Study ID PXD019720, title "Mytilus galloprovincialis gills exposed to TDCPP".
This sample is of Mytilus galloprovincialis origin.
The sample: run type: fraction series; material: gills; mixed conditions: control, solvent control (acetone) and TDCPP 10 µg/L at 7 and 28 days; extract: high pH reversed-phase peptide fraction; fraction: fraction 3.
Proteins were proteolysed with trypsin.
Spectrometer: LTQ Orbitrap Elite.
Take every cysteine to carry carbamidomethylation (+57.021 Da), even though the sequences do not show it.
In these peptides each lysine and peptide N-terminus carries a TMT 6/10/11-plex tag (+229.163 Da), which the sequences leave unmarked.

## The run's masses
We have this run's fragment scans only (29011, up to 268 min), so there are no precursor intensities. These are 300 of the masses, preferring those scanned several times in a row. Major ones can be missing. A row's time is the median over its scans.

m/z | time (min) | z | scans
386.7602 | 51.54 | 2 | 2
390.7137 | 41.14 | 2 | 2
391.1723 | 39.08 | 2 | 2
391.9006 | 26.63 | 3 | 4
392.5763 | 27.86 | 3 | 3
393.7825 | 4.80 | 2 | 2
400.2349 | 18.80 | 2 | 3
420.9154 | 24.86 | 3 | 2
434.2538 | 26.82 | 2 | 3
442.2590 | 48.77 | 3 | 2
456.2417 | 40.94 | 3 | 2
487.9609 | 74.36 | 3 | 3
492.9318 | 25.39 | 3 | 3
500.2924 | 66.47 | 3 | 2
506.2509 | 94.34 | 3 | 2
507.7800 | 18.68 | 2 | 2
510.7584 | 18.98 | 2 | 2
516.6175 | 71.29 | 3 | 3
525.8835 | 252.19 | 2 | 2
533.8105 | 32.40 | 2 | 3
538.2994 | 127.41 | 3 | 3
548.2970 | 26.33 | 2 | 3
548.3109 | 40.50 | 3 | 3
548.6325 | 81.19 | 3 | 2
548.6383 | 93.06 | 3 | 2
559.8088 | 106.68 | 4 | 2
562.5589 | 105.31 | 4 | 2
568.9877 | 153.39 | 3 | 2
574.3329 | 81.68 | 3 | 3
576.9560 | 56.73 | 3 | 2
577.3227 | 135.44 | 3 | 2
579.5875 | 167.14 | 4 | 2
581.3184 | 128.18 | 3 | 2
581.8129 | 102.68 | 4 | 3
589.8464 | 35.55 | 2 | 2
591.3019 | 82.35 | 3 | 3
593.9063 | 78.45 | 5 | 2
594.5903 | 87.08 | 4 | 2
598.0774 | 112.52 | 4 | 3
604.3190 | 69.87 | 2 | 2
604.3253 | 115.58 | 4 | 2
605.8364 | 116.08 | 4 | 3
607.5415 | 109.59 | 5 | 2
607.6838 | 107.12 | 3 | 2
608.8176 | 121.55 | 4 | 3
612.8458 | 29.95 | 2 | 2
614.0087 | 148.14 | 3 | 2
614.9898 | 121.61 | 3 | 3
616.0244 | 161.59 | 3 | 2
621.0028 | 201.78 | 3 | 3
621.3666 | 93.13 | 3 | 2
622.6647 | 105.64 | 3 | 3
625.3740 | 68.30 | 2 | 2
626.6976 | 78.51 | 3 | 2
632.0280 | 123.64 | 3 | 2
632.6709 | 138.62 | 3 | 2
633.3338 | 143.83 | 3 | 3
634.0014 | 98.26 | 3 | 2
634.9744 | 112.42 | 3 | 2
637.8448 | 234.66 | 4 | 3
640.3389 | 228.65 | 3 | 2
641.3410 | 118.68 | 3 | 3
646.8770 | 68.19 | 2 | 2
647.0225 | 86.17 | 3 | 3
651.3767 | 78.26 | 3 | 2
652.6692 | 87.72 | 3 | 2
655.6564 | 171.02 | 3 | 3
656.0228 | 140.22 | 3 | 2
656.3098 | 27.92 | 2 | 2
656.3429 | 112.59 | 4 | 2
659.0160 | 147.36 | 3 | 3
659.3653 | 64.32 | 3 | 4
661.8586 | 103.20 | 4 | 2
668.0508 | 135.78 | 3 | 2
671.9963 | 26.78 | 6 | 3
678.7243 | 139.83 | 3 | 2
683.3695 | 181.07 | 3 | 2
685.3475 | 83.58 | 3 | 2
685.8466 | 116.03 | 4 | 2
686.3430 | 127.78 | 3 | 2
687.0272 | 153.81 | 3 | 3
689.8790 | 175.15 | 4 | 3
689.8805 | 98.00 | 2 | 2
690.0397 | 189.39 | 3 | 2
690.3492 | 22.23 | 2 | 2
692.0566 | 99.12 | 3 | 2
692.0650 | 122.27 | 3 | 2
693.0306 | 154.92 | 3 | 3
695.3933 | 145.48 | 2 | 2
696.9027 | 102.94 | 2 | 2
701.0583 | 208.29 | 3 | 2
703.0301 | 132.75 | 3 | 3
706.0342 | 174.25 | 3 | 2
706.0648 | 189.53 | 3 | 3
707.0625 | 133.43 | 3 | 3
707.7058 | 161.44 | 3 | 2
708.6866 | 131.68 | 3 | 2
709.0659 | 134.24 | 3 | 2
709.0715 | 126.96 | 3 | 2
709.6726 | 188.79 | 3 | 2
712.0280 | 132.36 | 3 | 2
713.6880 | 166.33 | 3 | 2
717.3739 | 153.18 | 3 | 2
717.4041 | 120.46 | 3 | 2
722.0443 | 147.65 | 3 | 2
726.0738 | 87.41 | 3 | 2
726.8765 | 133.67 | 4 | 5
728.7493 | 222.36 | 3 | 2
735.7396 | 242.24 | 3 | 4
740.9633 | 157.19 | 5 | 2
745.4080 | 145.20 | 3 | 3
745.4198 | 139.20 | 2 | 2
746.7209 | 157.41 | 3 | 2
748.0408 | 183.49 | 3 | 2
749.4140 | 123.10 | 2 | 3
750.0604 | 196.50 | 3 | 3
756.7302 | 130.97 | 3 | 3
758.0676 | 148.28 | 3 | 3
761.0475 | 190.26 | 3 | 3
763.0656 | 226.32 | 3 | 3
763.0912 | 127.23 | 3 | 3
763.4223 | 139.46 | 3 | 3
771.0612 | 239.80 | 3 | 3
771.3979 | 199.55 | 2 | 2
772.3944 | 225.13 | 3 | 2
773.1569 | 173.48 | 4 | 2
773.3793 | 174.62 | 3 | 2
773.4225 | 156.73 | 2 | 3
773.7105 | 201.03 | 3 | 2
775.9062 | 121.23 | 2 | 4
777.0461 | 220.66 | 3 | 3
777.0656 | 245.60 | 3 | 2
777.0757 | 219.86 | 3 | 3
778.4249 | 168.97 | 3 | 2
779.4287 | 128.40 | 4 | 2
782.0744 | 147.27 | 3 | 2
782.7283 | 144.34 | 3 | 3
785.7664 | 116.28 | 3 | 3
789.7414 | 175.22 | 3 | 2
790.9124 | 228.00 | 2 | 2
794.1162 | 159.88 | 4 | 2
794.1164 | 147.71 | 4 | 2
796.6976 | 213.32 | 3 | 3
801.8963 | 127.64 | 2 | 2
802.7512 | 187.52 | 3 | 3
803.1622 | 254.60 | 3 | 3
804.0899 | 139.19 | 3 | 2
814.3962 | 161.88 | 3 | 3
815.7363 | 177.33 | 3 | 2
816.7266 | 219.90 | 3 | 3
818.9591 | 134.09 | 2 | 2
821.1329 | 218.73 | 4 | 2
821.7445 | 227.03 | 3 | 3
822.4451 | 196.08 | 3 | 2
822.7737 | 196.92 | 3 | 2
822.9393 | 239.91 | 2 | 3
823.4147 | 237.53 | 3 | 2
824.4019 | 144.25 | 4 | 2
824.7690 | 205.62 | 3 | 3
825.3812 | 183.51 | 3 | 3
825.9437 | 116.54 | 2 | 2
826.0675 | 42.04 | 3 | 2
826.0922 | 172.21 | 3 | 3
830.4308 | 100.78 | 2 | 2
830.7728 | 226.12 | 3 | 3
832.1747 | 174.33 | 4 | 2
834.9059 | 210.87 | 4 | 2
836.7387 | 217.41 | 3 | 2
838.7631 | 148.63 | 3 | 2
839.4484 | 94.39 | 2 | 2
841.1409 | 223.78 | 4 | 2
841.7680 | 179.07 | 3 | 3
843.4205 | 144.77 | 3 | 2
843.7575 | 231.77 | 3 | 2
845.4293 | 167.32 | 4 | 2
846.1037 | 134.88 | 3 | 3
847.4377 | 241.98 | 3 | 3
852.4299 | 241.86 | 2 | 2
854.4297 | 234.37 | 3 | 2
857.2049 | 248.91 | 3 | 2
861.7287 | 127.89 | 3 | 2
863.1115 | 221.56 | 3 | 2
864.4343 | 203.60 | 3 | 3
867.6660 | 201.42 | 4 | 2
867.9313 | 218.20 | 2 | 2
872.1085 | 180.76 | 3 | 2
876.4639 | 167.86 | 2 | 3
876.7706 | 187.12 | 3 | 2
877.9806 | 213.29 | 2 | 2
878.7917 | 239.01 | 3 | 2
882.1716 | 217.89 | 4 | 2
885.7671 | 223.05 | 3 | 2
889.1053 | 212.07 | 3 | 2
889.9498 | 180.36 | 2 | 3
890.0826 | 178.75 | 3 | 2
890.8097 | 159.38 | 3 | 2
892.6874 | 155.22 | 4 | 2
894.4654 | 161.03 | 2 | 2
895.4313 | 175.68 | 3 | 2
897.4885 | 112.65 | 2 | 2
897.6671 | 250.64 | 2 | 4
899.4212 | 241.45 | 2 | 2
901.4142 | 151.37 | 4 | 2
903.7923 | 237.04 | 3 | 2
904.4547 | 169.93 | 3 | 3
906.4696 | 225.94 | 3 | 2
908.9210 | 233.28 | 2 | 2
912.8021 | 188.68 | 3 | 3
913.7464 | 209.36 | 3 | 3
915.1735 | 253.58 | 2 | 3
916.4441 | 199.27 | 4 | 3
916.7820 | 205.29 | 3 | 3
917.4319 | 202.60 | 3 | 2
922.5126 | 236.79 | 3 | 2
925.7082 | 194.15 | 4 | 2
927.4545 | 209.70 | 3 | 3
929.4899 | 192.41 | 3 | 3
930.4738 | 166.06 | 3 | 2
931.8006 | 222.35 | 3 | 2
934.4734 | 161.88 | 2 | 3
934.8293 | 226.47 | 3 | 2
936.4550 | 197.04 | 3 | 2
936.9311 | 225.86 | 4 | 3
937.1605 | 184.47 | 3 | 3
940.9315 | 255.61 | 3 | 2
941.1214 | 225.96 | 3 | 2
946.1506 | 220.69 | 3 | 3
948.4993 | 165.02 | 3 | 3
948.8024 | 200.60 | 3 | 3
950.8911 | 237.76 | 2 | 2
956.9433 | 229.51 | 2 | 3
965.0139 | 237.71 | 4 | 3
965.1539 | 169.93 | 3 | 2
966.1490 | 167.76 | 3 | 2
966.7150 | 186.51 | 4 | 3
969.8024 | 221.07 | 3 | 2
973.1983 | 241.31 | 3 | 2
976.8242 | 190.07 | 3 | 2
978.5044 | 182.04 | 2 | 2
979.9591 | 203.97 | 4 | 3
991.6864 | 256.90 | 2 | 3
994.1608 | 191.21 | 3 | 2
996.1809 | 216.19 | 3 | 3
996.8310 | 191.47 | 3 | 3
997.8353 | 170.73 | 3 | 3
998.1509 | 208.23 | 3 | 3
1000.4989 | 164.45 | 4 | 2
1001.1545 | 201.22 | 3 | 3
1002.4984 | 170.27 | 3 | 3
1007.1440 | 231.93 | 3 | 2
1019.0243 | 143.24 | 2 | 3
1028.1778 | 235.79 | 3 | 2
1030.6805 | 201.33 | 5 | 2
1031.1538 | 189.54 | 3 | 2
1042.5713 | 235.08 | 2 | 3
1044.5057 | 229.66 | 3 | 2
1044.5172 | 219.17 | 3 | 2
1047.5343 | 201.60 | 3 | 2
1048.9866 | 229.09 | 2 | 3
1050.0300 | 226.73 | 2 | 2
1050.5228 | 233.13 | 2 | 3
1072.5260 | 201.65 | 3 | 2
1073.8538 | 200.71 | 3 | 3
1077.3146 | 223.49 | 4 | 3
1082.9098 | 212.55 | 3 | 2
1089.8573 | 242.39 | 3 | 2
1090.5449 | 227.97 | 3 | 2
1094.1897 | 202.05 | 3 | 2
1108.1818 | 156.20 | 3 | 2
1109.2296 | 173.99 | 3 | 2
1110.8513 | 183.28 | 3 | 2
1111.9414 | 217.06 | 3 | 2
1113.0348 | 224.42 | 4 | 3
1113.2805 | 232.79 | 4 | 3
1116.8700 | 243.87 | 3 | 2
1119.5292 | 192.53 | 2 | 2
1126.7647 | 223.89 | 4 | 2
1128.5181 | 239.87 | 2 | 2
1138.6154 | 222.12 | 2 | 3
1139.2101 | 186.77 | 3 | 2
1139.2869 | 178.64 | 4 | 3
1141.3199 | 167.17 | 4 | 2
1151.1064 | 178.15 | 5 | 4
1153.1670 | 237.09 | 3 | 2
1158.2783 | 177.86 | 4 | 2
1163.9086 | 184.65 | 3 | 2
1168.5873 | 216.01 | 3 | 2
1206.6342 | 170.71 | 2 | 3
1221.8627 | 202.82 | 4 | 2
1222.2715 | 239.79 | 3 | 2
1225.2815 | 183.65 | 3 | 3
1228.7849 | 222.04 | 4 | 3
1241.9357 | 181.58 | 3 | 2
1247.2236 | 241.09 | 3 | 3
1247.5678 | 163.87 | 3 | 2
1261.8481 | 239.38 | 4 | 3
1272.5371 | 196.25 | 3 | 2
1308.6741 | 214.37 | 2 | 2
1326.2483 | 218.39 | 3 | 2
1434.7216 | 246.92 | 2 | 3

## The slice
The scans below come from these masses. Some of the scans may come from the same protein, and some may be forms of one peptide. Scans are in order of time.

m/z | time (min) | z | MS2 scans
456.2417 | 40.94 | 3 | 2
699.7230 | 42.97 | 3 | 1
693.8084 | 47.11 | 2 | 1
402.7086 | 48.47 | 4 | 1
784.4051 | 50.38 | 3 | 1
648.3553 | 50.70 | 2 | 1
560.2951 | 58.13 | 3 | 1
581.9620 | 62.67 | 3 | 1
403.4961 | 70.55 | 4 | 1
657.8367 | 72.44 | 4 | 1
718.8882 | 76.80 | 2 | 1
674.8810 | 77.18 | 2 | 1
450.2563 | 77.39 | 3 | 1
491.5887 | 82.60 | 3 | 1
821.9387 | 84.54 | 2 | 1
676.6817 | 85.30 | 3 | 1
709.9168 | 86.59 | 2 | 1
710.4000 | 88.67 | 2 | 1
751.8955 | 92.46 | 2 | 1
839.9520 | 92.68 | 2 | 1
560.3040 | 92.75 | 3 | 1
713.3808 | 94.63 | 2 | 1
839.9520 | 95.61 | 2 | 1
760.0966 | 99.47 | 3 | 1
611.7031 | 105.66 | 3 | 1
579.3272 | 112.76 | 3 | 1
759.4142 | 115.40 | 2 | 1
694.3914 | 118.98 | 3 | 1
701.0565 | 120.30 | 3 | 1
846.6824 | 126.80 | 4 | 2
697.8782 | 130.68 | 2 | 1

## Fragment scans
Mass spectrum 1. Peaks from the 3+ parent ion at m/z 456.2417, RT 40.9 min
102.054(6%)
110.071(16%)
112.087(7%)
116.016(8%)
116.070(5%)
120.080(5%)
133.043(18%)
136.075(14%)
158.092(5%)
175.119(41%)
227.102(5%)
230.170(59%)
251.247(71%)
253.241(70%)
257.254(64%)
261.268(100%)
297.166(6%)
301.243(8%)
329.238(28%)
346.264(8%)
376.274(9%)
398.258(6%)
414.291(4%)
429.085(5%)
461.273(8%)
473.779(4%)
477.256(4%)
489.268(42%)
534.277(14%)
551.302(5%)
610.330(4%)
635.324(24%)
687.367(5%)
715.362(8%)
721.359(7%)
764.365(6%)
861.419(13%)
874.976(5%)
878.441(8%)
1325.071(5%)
Fragment annotation:
175.119 y1 +R
551.302 y4 +GYR
878.441 y7 +PET
329.238 b1 +V
489.268 b2 +C
715.362 b4 +PE
158.092 y1-NH3
477.256 y3-NH3
534.277 y4-NH3
635.324 y5-NH3
764.365 y6-NH3
861.419 y7-NH3
301.243 a1
461.273 a2
687.367 a4
102.054 immonium E
112.087 immonium R-NH3
133.043 immonium C(cam)
136.075 immonium Y
230.170 tag ion
Candidate peptides:
1. VCPETGYRR [99%]

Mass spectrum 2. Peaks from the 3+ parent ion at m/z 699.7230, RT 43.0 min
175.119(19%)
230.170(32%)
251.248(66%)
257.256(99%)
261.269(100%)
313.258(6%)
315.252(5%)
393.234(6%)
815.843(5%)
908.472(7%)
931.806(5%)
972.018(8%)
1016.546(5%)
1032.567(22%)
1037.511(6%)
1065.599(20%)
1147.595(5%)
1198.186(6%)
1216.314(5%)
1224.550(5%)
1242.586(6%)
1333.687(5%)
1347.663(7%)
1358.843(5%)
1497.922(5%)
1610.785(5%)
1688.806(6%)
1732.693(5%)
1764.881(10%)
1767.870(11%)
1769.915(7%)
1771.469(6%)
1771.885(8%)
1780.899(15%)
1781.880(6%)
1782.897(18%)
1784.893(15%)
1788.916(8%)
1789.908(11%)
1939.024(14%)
Fragment annotation:
175.119 y1 +R
1032.567 y6
1147.595 y7 +D
1347.663 y9 +AE
393.234 b1 +Y
1065.599 b5
230.170 tag ion
Candidate peptides:
1. YKAEDEQQKDR [90%]

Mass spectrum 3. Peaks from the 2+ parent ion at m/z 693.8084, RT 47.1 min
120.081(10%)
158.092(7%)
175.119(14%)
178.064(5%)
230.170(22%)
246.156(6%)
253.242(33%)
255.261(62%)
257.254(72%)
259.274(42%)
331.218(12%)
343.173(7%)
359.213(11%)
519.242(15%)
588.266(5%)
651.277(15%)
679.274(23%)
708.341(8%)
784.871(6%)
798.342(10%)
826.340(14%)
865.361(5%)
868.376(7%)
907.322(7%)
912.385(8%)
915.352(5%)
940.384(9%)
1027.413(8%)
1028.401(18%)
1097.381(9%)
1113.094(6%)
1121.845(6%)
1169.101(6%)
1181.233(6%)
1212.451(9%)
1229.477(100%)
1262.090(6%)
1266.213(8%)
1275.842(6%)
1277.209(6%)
Fragment annotation:
175.119 y1 +R
246.156 y2 +A
708.341 y6
868.376 y7 +C
1028.401 y8 +C
359.213 b1 +E
519.242 b2 +C
679.274 b3 +C
826.340 b4 +F
940.384 b5 +N
1027.413 b6 +S
158.092 y1-NH3
343.173 y3-NH3
331.218 a1
651.277 a3
798.342 a4
912.385 a5
120.081 immonium F
230.170 tag ion
Candidate peptides:
1. ECCFNSNAR [99%]

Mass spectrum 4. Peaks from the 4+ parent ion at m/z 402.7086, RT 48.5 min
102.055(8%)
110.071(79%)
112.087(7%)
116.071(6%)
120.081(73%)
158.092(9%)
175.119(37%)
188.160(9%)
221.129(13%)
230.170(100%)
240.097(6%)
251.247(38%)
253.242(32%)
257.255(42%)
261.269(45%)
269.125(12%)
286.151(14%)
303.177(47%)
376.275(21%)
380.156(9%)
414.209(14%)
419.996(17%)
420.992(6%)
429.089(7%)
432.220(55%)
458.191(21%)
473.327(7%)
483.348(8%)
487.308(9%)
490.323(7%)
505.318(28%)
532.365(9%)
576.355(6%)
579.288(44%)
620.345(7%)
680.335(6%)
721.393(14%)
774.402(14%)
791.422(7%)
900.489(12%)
Fragment annotation:
175.119 y1 +R
303.177 y2 +Q
432.220 y3 +E
579.288 y4 +F
680.335 y5 +T
791.422 b4
158.092 y1-NH3
286.151 y2-NH3
414.209 y3-H2O
774.402 b4-NH3
102.055 immonium E
110.071 immonium H
112.087 immonium R-NH3
120.081 immonium F
230.170 tag ion
Candidate peptides:
1. FREEHTFEQR [99%]

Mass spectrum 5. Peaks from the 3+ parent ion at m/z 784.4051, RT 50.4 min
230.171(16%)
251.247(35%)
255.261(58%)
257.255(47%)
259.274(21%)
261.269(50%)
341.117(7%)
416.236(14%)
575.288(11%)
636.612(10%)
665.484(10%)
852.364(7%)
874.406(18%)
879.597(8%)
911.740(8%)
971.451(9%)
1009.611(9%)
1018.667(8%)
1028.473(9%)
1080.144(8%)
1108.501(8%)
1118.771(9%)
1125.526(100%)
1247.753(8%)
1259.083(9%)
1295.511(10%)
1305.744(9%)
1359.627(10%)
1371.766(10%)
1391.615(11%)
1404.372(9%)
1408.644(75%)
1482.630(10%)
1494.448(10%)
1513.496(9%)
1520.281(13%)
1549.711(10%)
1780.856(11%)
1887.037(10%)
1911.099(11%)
Fragment annotation:
575.288 y6
874.406 y9 +P(ox)GE
971.451 y10 +P
1028.473 y11 +G
1125.526 y12 +P
1408.644 y15 +PGE
416.236 b2 +GE
1108.501 y12-NH3
1391.615 y15-NH3
230.171 tag ion
Candidate peptides:
1. GEP(ox)GKPGEPGPP(ox)GEAGNTGR [40%]

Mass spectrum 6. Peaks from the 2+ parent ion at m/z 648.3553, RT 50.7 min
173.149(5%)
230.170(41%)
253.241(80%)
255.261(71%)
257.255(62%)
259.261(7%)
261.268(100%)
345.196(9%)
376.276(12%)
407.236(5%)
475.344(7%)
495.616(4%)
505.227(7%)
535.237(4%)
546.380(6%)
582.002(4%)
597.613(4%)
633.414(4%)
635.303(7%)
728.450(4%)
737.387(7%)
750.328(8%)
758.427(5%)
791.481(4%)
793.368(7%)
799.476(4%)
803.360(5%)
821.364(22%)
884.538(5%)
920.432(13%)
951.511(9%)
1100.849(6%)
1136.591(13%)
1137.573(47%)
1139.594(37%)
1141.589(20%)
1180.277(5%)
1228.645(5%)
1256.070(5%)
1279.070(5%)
Fragment annotation:
376.276 y1 +K
475.344 y2 +V
546.380 y3 +A
633.414 y4 +S
791.481 y6 +GT
951.511 y7 +C
345.196 b1 +D
505.227 b2 +C
750.328 b5 +GTS
821.364 b6 +A
920.432 b7 +V
803.360 b6-H2O
793.368 a6
230.170 tag ion
Candidate peptides:
1. DCGTSAVK [99%]

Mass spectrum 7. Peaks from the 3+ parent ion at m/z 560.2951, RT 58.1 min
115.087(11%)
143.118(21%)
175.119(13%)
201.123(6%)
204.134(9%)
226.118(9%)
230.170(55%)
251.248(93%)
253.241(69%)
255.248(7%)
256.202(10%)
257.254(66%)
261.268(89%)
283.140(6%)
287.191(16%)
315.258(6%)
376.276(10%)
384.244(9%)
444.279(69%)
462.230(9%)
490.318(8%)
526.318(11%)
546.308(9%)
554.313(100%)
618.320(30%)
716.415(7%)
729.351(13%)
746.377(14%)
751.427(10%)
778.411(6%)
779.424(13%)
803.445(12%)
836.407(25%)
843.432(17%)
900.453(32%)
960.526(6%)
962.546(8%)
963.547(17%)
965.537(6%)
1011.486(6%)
Fragment annotation:
175.119 y1 +R
462.230 y4 +TGE
618.320 y6 +GV
746.377 y7 +Q
843.432 y8 +P
900.453 y9 +G
287.191 b1 +G
384.244 b2 +P
554.313 b4 +P(ox)G
779.424 b6 +PQ
729.351 y7-NH3
1011.486 y10-NH3
526.318 a4
751.427 a6
283.140 internal-GPQ
230.170 tag ion
Candidate peptides:
1. GPP(ox)GPQGPQGVTGER [75%]

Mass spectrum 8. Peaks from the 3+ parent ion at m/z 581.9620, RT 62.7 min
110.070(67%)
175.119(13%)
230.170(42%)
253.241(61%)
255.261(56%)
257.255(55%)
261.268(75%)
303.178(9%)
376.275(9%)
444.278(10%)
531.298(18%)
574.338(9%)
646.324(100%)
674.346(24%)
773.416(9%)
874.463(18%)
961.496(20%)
Fragment annotation:
175.119 y1 +R
303.178 y2 +Q
674.346 y5 +LEE
773.416 y6 +V
874.463 y7 +T
961.496 y8 +S
531.298 b3 +SVD
646.324 b4 +D
110.070 immonium H
230.170 tag ion
Candidate peptides:
1. SVDDHSTVLEEQR [99%]

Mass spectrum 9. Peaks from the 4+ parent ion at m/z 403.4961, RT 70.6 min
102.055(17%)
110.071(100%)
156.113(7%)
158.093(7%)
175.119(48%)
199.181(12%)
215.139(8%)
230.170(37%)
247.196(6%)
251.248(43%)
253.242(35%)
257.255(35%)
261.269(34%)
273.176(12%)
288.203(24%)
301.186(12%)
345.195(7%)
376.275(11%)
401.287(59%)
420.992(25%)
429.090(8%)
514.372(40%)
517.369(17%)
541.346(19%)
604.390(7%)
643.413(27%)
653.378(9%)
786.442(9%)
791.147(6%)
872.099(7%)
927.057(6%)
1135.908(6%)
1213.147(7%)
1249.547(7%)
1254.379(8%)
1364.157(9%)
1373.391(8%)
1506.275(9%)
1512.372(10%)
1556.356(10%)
Fragment annotation:
175.119 y1 +R
288.203 y2 +L
401.287 y3 +L
514.372 y4 +I
643.413 y5 +E
345.195 b1 +D
158.093 y1-NH3
653.378 b7-H2O++
102.055 immonium E
110.071 immonium H
230.170 tag ion
Candidate peptides:
1. DKEHEILLR [99%]

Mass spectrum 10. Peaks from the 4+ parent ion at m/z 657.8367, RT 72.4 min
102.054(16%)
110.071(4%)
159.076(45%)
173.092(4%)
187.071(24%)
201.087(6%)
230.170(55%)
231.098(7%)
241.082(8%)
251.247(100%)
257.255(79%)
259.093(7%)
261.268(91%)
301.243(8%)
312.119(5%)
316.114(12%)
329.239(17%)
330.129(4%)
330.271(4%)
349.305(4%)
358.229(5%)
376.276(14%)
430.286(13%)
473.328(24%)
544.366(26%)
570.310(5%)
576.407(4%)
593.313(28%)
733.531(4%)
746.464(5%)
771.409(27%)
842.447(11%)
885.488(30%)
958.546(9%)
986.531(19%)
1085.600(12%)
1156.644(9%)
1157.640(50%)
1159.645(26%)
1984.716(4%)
Fragment annotation: -
Candidate peptides: not identified

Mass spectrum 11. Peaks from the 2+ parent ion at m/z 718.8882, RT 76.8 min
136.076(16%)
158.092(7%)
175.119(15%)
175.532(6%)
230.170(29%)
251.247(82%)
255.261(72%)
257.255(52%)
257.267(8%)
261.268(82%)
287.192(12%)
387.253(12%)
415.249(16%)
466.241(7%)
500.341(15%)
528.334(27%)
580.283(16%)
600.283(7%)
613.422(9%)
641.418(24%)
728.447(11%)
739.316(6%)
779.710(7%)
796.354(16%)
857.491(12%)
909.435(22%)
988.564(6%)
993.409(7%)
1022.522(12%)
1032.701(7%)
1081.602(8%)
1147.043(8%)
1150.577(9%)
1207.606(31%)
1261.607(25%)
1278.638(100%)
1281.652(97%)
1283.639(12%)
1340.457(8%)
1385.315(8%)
Fragment annotation:
175.119 y1 +R
466.241 y3 +QY
580.283 y4 +N
796.354 y6 +SE
909.435 y7 +I
1022.522 y8 +I
1150.577 y9 +Q
287.192 b1 +G
415.249 b2 +Q
528.334 b3 +I
641.418 b4 +I
728.447 b5 +S
857.491 b6 +E
158.092 y1-NH3
387.253 a2
500.341 a3
613.422 a4
136.076 immonium Y
230.170 tag ion
Candidate peptides:
1. GQIISENQYR [99%]

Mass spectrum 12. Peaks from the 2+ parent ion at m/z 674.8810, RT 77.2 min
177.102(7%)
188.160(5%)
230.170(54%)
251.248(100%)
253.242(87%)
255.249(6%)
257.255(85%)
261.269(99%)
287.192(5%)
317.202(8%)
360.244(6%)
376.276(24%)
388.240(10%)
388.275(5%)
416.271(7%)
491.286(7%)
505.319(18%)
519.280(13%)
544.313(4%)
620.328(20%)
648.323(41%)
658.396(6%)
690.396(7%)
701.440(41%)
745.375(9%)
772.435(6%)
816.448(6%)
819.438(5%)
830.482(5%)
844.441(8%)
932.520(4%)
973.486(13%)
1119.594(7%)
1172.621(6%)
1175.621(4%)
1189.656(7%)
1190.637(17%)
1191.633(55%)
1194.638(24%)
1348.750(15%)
Fragment annotation:
376.276 y1 +K
505.319 y2 +E
701.440 y4 +PV
830.482 y5 +E
287.192 b1 +G
388.240 b2 +T
519.280 b3 +M
648.323 b4 +E
745.375 b5 +P
844.441 b6 +V
973.486 b7 +E
360.244 a2
491.286 a3
620.328 a4
816.448 a6
1348.750 parent
230.170 tag ion
Candidate peptides:
1. GTMEPVEK [99%]
Looks chimeric with: SVIENAEK, 2+, precursor 674.40. Ions: b2 416.271, b4 658.396, y4 690.396, b5 772.435, y5 819.438, y6 932.520

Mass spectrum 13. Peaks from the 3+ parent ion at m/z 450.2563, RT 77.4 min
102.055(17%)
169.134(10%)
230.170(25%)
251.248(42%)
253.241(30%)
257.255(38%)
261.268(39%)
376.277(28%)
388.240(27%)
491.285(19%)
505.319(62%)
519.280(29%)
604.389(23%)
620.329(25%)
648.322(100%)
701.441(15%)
The same neutral mass as scan 12, at another charge and at about the same time. Recurring here: scan 12's b2, b3, b4, y1, y2 and y4.
Fragment annotation:
376.277 y1 +K
505.319 y2 +E
604.389 y3 +V
701.441 y4 +P
388.240 b2 +GT
519.280 b3 +M
648.322 b4 +E
491.285 a3
620.329 a4
102.055 immonium E
230.170 tag ion
Candidate peptides:
1. GTMEPVEK [99%]

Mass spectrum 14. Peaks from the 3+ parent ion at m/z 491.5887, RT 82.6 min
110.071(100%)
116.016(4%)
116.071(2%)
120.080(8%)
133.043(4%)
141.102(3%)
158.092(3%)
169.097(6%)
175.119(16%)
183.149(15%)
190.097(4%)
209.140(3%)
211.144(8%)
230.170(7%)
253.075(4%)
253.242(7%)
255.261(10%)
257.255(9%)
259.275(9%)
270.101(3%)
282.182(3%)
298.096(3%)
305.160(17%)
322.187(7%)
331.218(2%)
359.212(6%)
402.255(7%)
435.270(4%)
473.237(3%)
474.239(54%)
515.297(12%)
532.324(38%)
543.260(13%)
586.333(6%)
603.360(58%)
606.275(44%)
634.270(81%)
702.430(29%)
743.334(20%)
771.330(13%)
Fragment annotation:
175.119 y1 +R
322.187 y2 +F
435.270 y3 +I
532.324 y4 +P
603.360 y5 +A
702.430 y6 +V
359.212 b1 +E
474.239 b2 +D
634.270 b3 +C
771.330 b4 +H
158.092 y1-NH3
305.160 y2-NH3
515.297 y4-NH3
586.333 y5-NH3
331.218 a1
606.275 a3
743.334 a4
141.102 internal-AP-CO
169.097 internal-AP
183.149 internal-PI-CO
211.144 internal-PI
270.101 internal-CH-CO
282.182 internal-API
298.096 internal-CH
110.071 immonium H
120.080 immonium F
133.043 immonium C(cam)
230.170 tag ion
Candidate peptides:
1. EDCHVAPIFR [99%]

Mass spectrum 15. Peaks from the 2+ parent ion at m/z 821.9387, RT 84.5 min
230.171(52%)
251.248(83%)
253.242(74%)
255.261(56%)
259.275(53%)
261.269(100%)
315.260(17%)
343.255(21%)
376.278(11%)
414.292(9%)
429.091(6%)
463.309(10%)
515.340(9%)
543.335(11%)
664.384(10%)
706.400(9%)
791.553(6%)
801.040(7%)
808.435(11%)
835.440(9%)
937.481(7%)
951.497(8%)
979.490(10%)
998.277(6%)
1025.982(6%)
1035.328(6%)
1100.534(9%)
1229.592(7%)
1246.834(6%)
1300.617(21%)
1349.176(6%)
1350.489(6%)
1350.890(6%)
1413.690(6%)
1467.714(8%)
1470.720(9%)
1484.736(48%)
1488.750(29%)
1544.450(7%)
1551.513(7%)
Fragment annotation:
376.278 y1 +K
463.309 y2 +S
664.384 y4 +SN
808.435 y6 +GS
937.481 y7 +E
1100.534 y8 +Y
1229.592 y9 +E
1300.617 y10 +A
343.255 b1 +L
414.292 b2 +A
543.335 b3 +E
706.400 b4 +Y
835.440 b5 +E
979.490 b7 +GS
315.260 a1
515.340 a3
951.497 a7
230.171 tag ion
Candidate peptides:
1. LAEYEGSSNSK [99%]

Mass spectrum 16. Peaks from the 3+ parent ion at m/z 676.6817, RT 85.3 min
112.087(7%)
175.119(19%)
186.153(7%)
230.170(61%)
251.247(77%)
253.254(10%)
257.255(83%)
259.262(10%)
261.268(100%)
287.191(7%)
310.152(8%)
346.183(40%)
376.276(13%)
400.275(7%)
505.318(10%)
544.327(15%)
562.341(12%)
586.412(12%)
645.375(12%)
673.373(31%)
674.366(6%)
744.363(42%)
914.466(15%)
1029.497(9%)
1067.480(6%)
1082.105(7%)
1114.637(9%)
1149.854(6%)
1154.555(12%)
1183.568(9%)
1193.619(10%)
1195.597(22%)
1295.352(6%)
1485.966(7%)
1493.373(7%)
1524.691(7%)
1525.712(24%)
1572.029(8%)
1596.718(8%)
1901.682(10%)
Fragment annotation:
175.119 y1 +R
346.183 y3 +GN
744.363 y7
914.466 y9 +GL
1029.497 y10 +D
287.191 b1 +G
400.275 b2 +I
544.327 b4 +SG
673.373 b5 +E
1524.691 y15-NH3
1154.555 b10-NH3
645.375 a5
112.087 immonium R-NH3
230.170 tag ion
Candidate peptides:
1. GISGEP(ox)GRDGLP(ox)GLDGNR [70%]

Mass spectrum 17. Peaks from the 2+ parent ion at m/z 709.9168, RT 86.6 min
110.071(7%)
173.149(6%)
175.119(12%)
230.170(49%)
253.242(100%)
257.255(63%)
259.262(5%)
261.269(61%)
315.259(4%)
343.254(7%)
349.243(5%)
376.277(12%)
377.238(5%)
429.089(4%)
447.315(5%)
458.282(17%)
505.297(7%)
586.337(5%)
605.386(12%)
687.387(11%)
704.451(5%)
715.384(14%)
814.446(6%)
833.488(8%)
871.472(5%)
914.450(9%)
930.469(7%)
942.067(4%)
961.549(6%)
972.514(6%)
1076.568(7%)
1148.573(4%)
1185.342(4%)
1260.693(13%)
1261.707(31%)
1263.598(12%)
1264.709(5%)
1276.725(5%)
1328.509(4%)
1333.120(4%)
Fragment annotation:
376.277 y1 +K
447.315 y2 +A
605.386 y4 +GT
704.451 y5 +V
833.488 y6 +E
961.549 y7 +Q
1076.568 y8 +D
343.254 b1 +I
458.282 b2 +D
586.337 b3 +Q
715.384 b4 +E
814.446 b5 +V
871.472 b6 +G
972.514 b7 +T
315.259 a1
687.387 a4
230.170 tag ion
Candidate peptides:
1. IDQEVGTAK [99%]

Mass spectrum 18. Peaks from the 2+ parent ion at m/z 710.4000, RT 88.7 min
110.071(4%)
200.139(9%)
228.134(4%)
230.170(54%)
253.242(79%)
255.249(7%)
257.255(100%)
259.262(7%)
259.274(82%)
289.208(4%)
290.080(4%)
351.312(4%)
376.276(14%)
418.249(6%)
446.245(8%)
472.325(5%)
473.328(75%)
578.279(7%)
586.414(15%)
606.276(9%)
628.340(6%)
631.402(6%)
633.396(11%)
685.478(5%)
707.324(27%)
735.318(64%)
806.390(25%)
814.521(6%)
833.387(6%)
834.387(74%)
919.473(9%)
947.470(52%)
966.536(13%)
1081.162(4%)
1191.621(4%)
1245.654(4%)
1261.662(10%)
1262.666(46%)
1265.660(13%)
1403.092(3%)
Fragment annotation:
376.276 y1 +K
473.328 y2 +P
586.414 y3 +L
685.478 y4 +V
814.521 y5 +E
446.245 b2 +SE
606.276 b3 +C
735.318 b4 +E
834.387 b5 +V
947.470 b6 +L
289.208 a1
418.249 a2
578.279 a3
707.324 a4
806.390 a5
919.473 a6
230.170 tag ion
Candidate peptides:
1. SECEVLPK [99%]

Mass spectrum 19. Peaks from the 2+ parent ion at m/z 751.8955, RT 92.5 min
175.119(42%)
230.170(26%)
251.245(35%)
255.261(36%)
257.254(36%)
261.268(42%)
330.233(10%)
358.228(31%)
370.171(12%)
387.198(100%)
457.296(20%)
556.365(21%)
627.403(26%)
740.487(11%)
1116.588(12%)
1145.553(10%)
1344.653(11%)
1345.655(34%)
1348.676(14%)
Fragment annotation:
175.119 y1 +R
387.198 y3 +PD
1145.553 y10
358.228 b1 +Q
457.296 b2 +V
556.365 b3 +V
627.403 b4 +A
740.487 b5 +I
1116.588 b8 +CTD
370.171 y3-NH3
330.233 a1
230.170 tag ion
Candidate peptides:
1. QVVAICTDPDR [99%]

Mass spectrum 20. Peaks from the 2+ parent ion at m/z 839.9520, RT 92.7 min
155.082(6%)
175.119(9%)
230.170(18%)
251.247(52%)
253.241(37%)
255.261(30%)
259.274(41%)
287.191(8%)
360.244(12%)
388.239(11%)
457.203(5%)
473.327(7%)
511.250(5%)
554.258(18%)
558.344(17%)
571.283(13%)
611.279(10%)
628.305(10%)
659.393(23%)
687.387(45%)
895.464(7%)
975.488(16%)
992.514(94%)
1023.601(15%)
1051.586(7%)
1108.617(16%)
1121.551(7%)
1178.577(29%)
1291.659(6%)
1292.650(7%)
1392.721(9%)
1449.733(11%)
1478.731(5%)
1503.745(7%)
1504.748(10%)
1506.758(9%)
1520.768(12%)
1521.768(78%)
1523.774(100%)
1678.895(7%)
Fragment annotation:
175.119 y1 +R
571.283 y5
628.305 y6 +G
895.464 y9 +GPL
992.514 y10 +P
1121.551 y11 +E
1178.577 y12 +G
1291.659 y13 +L
1392.721 y14 +T
287.191 b1 +G
388.239 b2 +T
558.344 b4 +LG
687.387 b5 +E
1108.617 b10
457.203 y4-NH3
554.258 y5-NH3
611.279 y6-NH3
975.488 y10-NH3
360.244 a2
473.327 a3
659.393 a5
1678.895 parent
155.082 internal-PG
230.170 tag ion
Candidate peptides:
1. GTLGEPGPLGPP(ox)GER [70%]

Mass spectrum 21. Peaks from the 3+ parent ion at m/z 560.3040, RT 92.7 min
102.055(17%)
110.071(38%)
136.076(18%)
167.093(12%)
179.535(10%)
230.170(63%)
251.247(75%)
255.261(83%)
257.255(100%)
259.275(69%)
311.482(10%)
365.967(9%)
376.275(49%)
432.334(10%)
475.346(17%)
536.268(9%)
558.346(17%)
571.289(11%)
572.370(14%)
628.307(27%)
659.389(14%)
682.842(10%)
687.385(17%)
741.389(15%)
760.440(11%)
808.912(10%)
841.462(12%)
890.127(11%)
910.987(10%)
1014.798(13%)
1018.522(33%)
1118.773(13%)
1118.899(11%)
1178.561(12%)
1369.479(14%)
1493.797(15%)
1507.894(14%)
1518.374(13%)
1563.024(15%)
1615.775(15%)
Fragment annotation:
571.289 y5
628.307 y6 +G
741.389 y7 +L
1178.561 y12
558.346 b4
687.385 b5 +E
841.462 b7 +PG
659.389 a5
102.055 immonium E
230.170 tag ion
Candidate peptides:
1. GTLGEPGPLGPP(ox)GER [35%]

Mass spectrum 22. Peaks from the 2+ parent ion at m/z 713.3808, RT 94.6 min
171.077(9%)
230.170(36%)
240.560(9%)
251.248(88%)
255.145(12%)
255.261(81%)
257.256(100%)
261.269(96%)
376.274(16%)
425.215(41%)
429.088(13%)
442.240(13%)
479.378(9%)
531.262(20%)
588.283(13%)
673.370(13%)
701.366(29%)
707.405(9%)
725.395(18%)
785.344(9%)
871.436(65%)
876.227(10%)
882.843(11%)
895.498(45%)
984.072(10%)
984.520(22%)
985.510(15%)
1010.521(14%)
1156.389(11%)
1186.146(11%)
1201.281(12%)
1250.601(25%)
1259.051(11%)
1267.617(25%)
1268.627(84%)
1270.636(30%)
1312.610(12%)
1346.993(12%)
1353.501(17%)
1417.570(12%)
Fragment annotation:
442.240 y4
725.395 y7 +P(ox)GL
895.498 y9 +GL
1010.521 y10 +D
531.262 b3 +GED
588.283 b4 +G
701.366 b5 +L
871.436 b7 +P(ox)G
984.520 b8 +L
255.145 y2-NH3
425.215 y4-NH3
673.370 a5
230.170 tag ion
Candidate peptides:
1. GEDGLP(ox)GLP(ox)GPR [75%]

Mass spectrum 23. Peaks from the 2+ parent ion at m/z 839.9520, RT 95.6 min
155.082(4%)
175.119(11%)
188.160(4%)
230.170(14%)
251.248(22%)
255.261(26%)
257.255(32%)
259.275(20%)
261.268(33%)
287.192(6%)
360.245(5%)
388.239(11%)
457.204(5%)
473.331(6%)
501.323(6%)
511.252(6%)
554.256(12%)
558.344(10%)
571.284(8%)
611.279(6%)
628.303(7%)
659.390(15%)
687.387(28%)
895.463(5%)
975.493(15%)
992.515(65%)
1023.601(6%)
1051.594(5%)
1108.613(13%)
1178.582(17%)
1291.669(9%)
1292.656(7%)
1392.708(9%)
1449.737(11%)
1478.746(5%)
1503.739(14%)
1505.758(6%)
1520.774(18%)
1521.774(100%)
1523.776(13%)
Fragment annotation:
175.119 y1 +R
571.284 y5
628.303 y6 +G
895.463 y9 +GPL
992.515 y10 +P
1178.582 y12 +GE
1291.669 y13 +L
1392.708 y14 +T
287.192 b1 +G
388.239 b2 +T
501.323 b3 +L
558.344 b4 +G
687.387 b5 +E
1051.594 b9
1108.613 b10 +G
457.204 y4-NH3
554.256 y5-NH3
611.279 y6-NH3
975.493 y10-NH3
360.245 a2
473.331 a3
659.390 a5
1023.601 a9
155.082 internal-PG
230.170 tag ion
Candidate peptides:
1. GTLGEPGPLGPP(ox)GER [75%]

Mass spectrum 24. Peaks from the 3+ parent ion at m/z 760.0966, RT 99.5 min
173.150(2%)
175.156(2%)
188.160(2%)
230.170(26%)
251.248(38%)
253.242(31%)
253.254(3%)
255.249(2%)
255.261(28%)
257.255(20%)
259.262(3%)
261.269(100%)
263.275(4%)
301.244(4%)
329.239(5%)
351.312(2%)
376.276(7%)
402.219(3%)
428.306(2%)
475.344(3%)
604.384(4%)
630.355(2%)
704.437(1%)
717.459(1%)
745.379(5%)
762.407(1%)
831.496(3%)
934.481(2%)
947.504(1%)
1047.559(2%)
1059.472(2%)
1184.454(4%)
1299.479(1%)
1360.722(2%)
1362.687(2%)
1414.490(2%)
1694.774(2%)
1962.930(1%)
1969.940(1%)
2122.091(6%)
Fragment annotation:
376.276 y1 +K
475.344 y2 +V
604.384 y3 +E
717.459 y4 +I
329.239 b1 +V
428.306 b2 +V
630.355 b4 +SD
745.379 b5 +D
301.244 a1
230.170 tag ion
Candidate peptides:
1. VVSDDKESENIEVK [90%]

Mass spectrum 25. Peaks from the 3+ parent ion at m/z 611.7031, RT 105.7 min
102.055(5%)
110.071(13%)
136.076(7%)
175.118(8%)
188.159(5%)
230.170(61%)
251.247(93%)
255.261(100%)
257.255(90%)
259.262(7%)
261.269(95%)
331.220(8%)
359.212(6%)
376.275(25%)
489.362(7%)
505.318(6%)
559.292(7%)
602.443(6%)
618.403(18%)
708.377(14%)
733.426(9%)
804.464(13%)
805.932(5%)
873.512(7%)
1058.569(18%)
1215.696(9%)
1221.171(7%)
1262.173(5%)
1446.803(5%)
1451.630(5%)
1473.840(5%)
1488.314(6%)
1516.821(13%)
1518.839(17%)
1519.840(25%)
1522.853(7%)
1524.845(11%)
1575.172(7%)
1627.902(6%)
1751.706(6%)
Fragment annotation:
376.275 y1 +K
505.318 y2 +E
618.403 y3 +I
733.426 y4 +D
804.464 y5 +A
359.212 b1 +E
559.292 b3 +AE
1215.696 b7
331.220 a1
102.055 immonium E
230.170 tag ion
Candidate peptides:
1. EAELKADIEK [90%]

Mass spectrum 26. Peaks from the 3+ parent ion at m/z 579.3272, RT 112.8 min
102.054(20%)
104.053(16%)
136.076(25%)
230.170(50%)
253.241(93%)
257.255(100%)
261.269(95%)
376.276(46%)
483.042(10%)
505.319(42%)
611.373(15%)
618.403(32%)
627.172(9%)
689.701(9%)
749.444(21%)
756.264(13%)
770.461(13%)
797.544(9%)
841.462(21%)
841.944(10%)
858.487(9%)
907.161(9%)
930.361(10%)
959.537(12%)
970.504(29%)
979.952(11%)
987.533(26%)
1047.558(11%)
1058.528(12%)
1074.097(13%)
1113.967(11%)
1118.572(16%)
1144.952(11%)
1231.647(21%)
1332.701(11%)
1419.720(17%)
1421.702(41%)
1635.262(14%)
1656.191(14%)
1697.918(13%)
Fragment annotation:
376.276 y1 +K
505.319 y2 +E
618.403 y3 +L
749.444 y4 +M
858.487 b5
987.533 b6 +E
1118.572 b7 +M
1231.647 b8 +L
611.373 b3-NH3
841.462 b5-NH3
970.504 b6-NH3
959.537 a6
102.054 immonium E
104.053 immonium M
230.170 tag ion
Candidate peptides:
1. LRETEEMLEK [99%]

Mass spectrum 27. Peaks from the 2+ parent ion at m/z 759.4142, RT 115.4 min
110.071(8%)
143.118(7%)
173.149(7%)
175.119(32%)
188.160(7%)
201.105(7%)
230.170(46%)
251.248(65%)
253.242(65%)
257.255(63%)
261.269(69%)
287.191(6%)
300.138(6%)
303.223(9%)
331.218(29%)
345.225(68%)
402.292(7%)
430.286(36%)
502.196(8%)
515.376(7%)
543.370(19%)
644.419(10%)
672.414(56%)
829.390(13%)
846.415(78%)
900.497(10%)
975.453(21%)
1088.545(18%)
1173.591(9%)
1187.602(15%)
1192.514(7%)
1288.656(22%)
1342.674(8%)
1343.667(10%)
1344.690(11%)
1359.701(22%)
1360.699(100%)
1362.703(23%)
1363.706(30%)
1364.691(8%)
Fragment annotation:
175.119 y1 +R
345.225 y3 +GL
846.415 y8
975.453 y9 +E
1088.545 y10 +I
1187.602 y11 +V
331.218 b1 +T
430.286 b2 +V
543.370 b3 +I
672.414 b4 +E
900.497 b6 +PM
1173.591 b9 +ASD
829.390 y8-NH3
303.223 a1
402.292 a2
515.376 a3
644.419 a4
300.138 internal-PMA
502.196 internal-PMASD
230.170 tag ion
Candidate peptides:
1. TVIEPMASDGLR [99%]

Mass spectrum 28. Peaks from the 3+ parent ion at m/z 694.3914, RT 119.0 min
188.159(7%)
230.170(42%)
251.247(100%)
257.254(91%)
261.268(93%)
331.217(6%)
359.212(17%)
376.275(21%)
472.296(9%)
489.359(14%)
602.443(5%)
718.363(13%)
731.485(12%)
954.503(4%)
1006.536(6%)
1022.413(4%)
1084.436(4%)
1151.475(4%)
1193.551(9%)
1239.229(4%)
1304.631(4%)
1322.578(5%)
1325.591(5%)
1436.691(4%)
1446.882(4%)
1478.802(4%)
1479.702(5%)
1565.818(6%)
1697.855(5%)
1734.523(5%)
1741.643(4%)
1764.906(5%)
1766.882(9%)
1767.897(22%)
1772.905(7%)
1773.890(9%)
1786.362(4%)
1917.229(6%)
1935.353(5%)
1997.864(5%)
Fragment annotation:
376.275 y1 +K
489.359 y2 +I
602.443 y3 +I
731.485 y4 +E
1006.536 y6 +CD
359.212 b1 +E
472.296 b2 +I
718.363 b4 +MD
331.217 a1
230.170 tag ion
Candidate peptides:
1. EIMDKCDEIIK [99%]

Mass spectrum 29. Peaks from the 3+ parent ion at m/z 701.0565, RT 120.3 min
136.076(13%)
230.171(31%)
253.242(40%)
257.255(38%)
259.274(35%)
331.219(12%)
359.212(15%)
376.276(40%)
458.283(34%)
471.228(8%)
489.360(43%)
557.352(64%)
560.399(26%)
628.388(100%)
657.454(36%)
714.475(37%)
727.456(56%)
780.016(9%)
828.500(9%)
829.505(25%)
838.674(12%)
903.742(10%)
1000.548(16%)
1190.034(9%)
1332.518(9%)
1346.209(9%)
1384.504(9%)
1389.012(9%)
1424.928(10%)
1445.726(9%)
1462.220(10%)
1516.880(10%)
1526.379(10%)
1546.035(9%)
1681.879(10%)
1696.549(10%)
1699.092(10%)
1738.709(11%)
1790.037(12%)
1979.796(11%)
Fragment annotation:
376.276 y1 +K
489.360 y2 +L
560.399 y3 +A
657.454 y4 +P
714.475 y5 +G
829.505 y6 +D
359.212 b1 +E
458.283 b2 +V
557.352 b3 +V
628.388 b4 +A
727.456 b5 +V
828.500 b6 +T
1000.548 b8 +GD
331.219 a1
230.171 tag ion
Candidate peptides:
1. EVVAVTGDGTNDGPALK [99%]

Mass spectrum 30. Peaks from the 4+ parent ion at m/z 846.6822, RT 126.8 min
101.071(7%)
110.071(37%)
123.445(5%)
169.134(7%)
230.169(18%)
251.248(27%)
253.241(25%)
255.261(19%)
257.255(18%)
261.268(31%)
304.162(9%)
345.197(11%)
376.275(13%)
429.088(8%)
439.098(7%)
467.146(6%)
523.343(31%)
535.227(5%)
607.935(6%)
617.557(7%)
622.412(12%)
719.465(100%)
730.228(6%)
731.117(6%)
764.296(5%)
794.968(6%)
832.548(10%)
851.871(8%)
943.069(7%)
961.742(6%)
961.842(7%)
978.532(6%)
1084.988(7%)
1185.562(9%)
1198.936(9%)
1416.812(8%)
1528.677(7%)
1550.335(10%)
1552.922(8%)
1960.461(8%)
Fragment annotation:
376.275 y1 +K
523.343 y2 +F
622.412 y3 +V
719.465 y4 +P
832.548 y5 +L
345.197 b1 +D
1185.562 b8
101.071 immonium Q
110.071 immonium H
230.169 tag ion
Candidate peptides:
1. DQRDPTQDIEIEQQHCGGNTLPVFK [90%]

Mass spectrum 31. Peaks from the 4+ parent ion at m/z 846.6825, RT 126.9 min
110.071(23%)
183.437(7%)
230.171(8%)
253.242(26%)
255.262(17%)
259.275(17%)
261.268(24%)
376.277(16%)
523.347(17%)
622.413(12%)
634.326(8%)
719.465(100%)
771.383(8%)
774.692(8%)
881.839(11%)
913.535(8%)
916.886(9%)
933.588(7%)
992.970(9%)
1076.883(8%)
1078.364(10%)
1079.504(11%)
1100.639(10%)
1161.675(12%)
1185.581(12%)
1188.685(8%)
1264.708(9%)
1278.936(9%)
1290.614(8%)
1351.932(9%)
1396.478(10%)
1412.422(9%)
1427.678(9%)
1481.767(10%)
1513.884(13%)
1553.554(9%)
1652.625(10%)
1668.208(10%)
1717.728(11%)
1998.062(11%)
Same precursor as scan 30 and at about the same time. Shared peaks include scan 30's b8, y1, y2, y3 and y4.
Fragment annotation:
376.277 y1 +K
523.347 y2 +F
622.413 y3 +V
719.465 y4 +P
933.588 y6 +TL
1161.675 y9 +GGN
1185.581 b8
1427.678 b10 +IE
110.071 immonium H
230.171 tag ion
Candidate peptides:
1. DQRDPTQDIEIEQQHCGGNTLPVFK [90%]

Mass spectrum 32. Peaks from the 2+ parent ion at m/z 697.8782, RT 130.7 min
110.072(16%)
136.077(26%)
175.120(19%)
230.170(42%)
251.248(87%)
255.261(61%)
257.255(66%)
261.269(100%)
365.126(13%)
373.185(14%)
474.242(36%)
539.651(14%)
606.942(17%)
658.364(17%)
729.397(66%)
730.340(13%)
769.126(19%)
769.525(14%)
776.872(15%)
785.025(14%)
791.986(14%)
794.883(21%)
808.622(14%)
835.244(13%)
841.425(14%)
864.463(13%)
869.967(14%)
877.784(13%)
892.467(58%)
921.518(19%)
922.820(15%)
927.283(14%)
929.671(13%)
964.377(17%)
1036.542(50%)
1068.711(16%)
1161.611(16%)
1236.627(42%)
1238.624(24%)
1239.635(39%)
Fragment annotation:
175.120 y1 +R
921.518 y8
1036.542 y9 +D
474.242 b2 +ED
658.364 b4 +IA
729.397 b5 +A
892.467 b6 +Y
373.185 y3-NH3
136.077 immonium Y
230.170 tag ion
Candidate peptides:
1. EDIAAYITNR [99%]

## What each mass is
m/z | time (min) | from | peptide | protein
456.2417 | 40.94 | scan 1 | VCPETGYRR | Uncharacterized protein (A0A8B6GZK4)
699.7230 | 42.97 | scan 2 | YKAEDEQQKDR | Heat shock 70kDa protein 1/8 (A0A8B6E734)
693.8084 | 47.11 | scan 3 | ECCFNSNAR | P-type domain-containing protein (A0A8B6D9K2)
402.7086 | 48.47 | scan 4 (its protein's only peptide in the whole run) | FREEHTFEQR | GABA(A) receptor-associated protein (A0A8B6FYT9) (rests on one peptide)
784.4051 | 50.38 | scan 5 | GEP(ox)GKPGEPGPP(ox)GEAGNTGR (only a guess) | Collagen, type II, alpha (A0A8B6FD83), if the peptide is right
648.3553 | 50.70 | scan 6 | DCGTSAVK | Cytochrome b561 domain-containing protein (A0A8B6HJA5)
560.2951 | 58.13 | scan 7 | GPP(ox)GPQGPQGVTGER (uncertain) | Collagen, type II, alpha (A0A8B6FD83), if the peptide is right
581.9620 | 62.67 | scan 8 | SVDDHSTVLEEQR | Cytochrome b561 domain-containing protein (A0A8B6HJA5)
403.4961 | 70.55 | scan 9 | DKEHEILLR | Uncharacterized protein (A0A8B6C705)
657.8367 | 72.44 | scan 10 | no label | -
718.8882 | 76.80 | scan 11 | GQIISENQYR | DUF4590 domain-containing protein (A0A8B6GM98)
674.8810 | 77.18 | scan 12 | GTMEPVEK | Heat shock 70kDa protein 1/8 (A0A8B6E734)
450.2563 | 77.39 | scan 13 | GTMEPVEK | Heat shock 70kDa protein 1/8 (A0A8B6E734)
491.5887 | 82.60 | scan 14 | EDCHVAPIFR | P-type domain-containing protein (A0A8B6D9K2)
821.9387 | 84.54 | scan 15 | LAEYEGSSNSK | Uncharacterized protein (A0A8B6GZK4)
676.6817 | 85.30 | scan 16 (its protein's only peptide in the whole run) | GISGEP(ox)GRDGLP(ox)GLDGNR (uncertain) | Collagen, type IV, alpha (A0A8B6CLB1), if the peptide is right (rests on one peptide)
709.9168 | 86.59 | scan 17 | IDQEVGTAK | Charged multivesicular body protein 4 (A0A8B6C563)
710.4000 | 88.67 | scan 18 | SECEVLPK | P-type domain-containing protein (A0A8B6D9K2)
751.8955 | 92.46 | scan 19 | QVVAICTDPDR | alanine transaminase (A0A8B6CBI6)
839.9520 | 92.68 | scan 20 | GTLGEPGPLGPP(ox)GER (uncertain) | Collagen, type II, alpha (A0A8B6FD83), if the peptide is right
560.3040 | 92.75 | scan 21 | GTLGEPGPLGPP(ox)GER (only a guess) | Collagen, type II, alpha (A0A8B6FD83), if the peptide is right
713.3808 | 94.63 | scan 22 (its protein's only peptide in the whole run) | GEDGLP(ox)GLP(ox)GPR (uncertain) | Collagen, type IV, alpha (A0A8B6CLB1), if the peptide is right (rests on one peptide)
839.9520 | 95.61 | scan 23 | GTLGEPGPLGPP(ox)GER (uncertain) | Collagen, type II, alpha (A0A8B6FD83), if the peptide is right
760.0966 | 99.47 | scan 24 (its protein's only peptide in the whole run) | VVSDDKESENIEVK | Androglobin (A0A8B6EPP0) (rests on one peptide)
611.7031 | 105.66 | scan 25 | EAELKADIEK | Uncharacterized protein (A0A8B6C705)
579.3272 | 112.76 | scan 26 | LRETEEMLEK | Charged multivesicular body protein 4 (A0A8B6C563)
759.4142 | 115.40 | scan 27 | TVIEPMASDGLR | Calcium-transporting ATPase (A0A8B6CYD5)
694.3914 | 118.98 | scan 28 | EIMDKCDEIIK | Heat shock 70kDa protein 1/8 (A0A8B6E734)
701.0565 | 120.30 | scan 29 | EVVAVTGDGTNDGPALK | Calcium-transporting ATPase (A0A8B6CYD5)
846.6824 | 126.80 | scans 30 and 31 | DQRDPTQDIEIEQQHCGGNTLPVFK | DUF4590 domain-containing protein (A0A8B6GM98)
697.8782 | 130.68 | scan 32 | EDIAAYITNR | alanine transaminase (A0A8B6CBI6)

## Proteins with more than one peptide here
- Scans 1 and 15: 2 peptides of Uncharacterized protein (MGAL_10B029697, A0A8B6GZK4). These scans cover residues 272-282 and 318-326 of its 434 residues.
- Scans 2, 12, 13 and 28: 3 peptides of Heat shock 70kDa protein 1/8 (MGAL_10B072421, A0A8B6E734). These scans cover residues 313-320, 526-536 and 570-580 of its 654 residues.
- Scans 3, 14 and 18: 3 peptides of P-type domain-containing protein (MGAL_10B015220, A0A8B6D9K2). These scans cover residues 20-29, 66-73 and 92-100 of its 209 residues.
- Scans 6 and 8: 2 peptides of Cytochrome b561 domain-containing protein (MGAL_10B082362, A0A8B6HJA5). These scans cover residues 129-136 and 292-304 of its 642 residues.
- Scans 9 and 25: 2 peptides of Uncharacterized protein (MGAL_10B085154, A0A8B6C705). These scans cover residues 49-57 and 138-147 of its 153 residues.
- Scans 11, 30 and 31: 2 peptides of DUF4590 domain-containing protein (MGAL_10B080377, A0A8B6GM98). These scans cover residues 235-244 and 530-554 of its 1731 residues.
- Scans 17 and 26: 2 peptides of Charged multivesicular body protein 4 (MGAL_10B035934, A0A8B6C563). These scans cover residues 28-37 and 46-54 of its 221 residues.
- Scans 19 and 32: 2 peptides of alanine transaminase (MGAL_10B083291, A0A8B6CBI6). These scans cover residues 97-107 and 148-157 of its 509 residues.
- Scans 27 and 29: 2 peptides of Calcium-transporting ATPase (MGAL_10B079547, A0A8B6CYD5). These scans cover residues 350-361 and 515-531 of its 910 residues.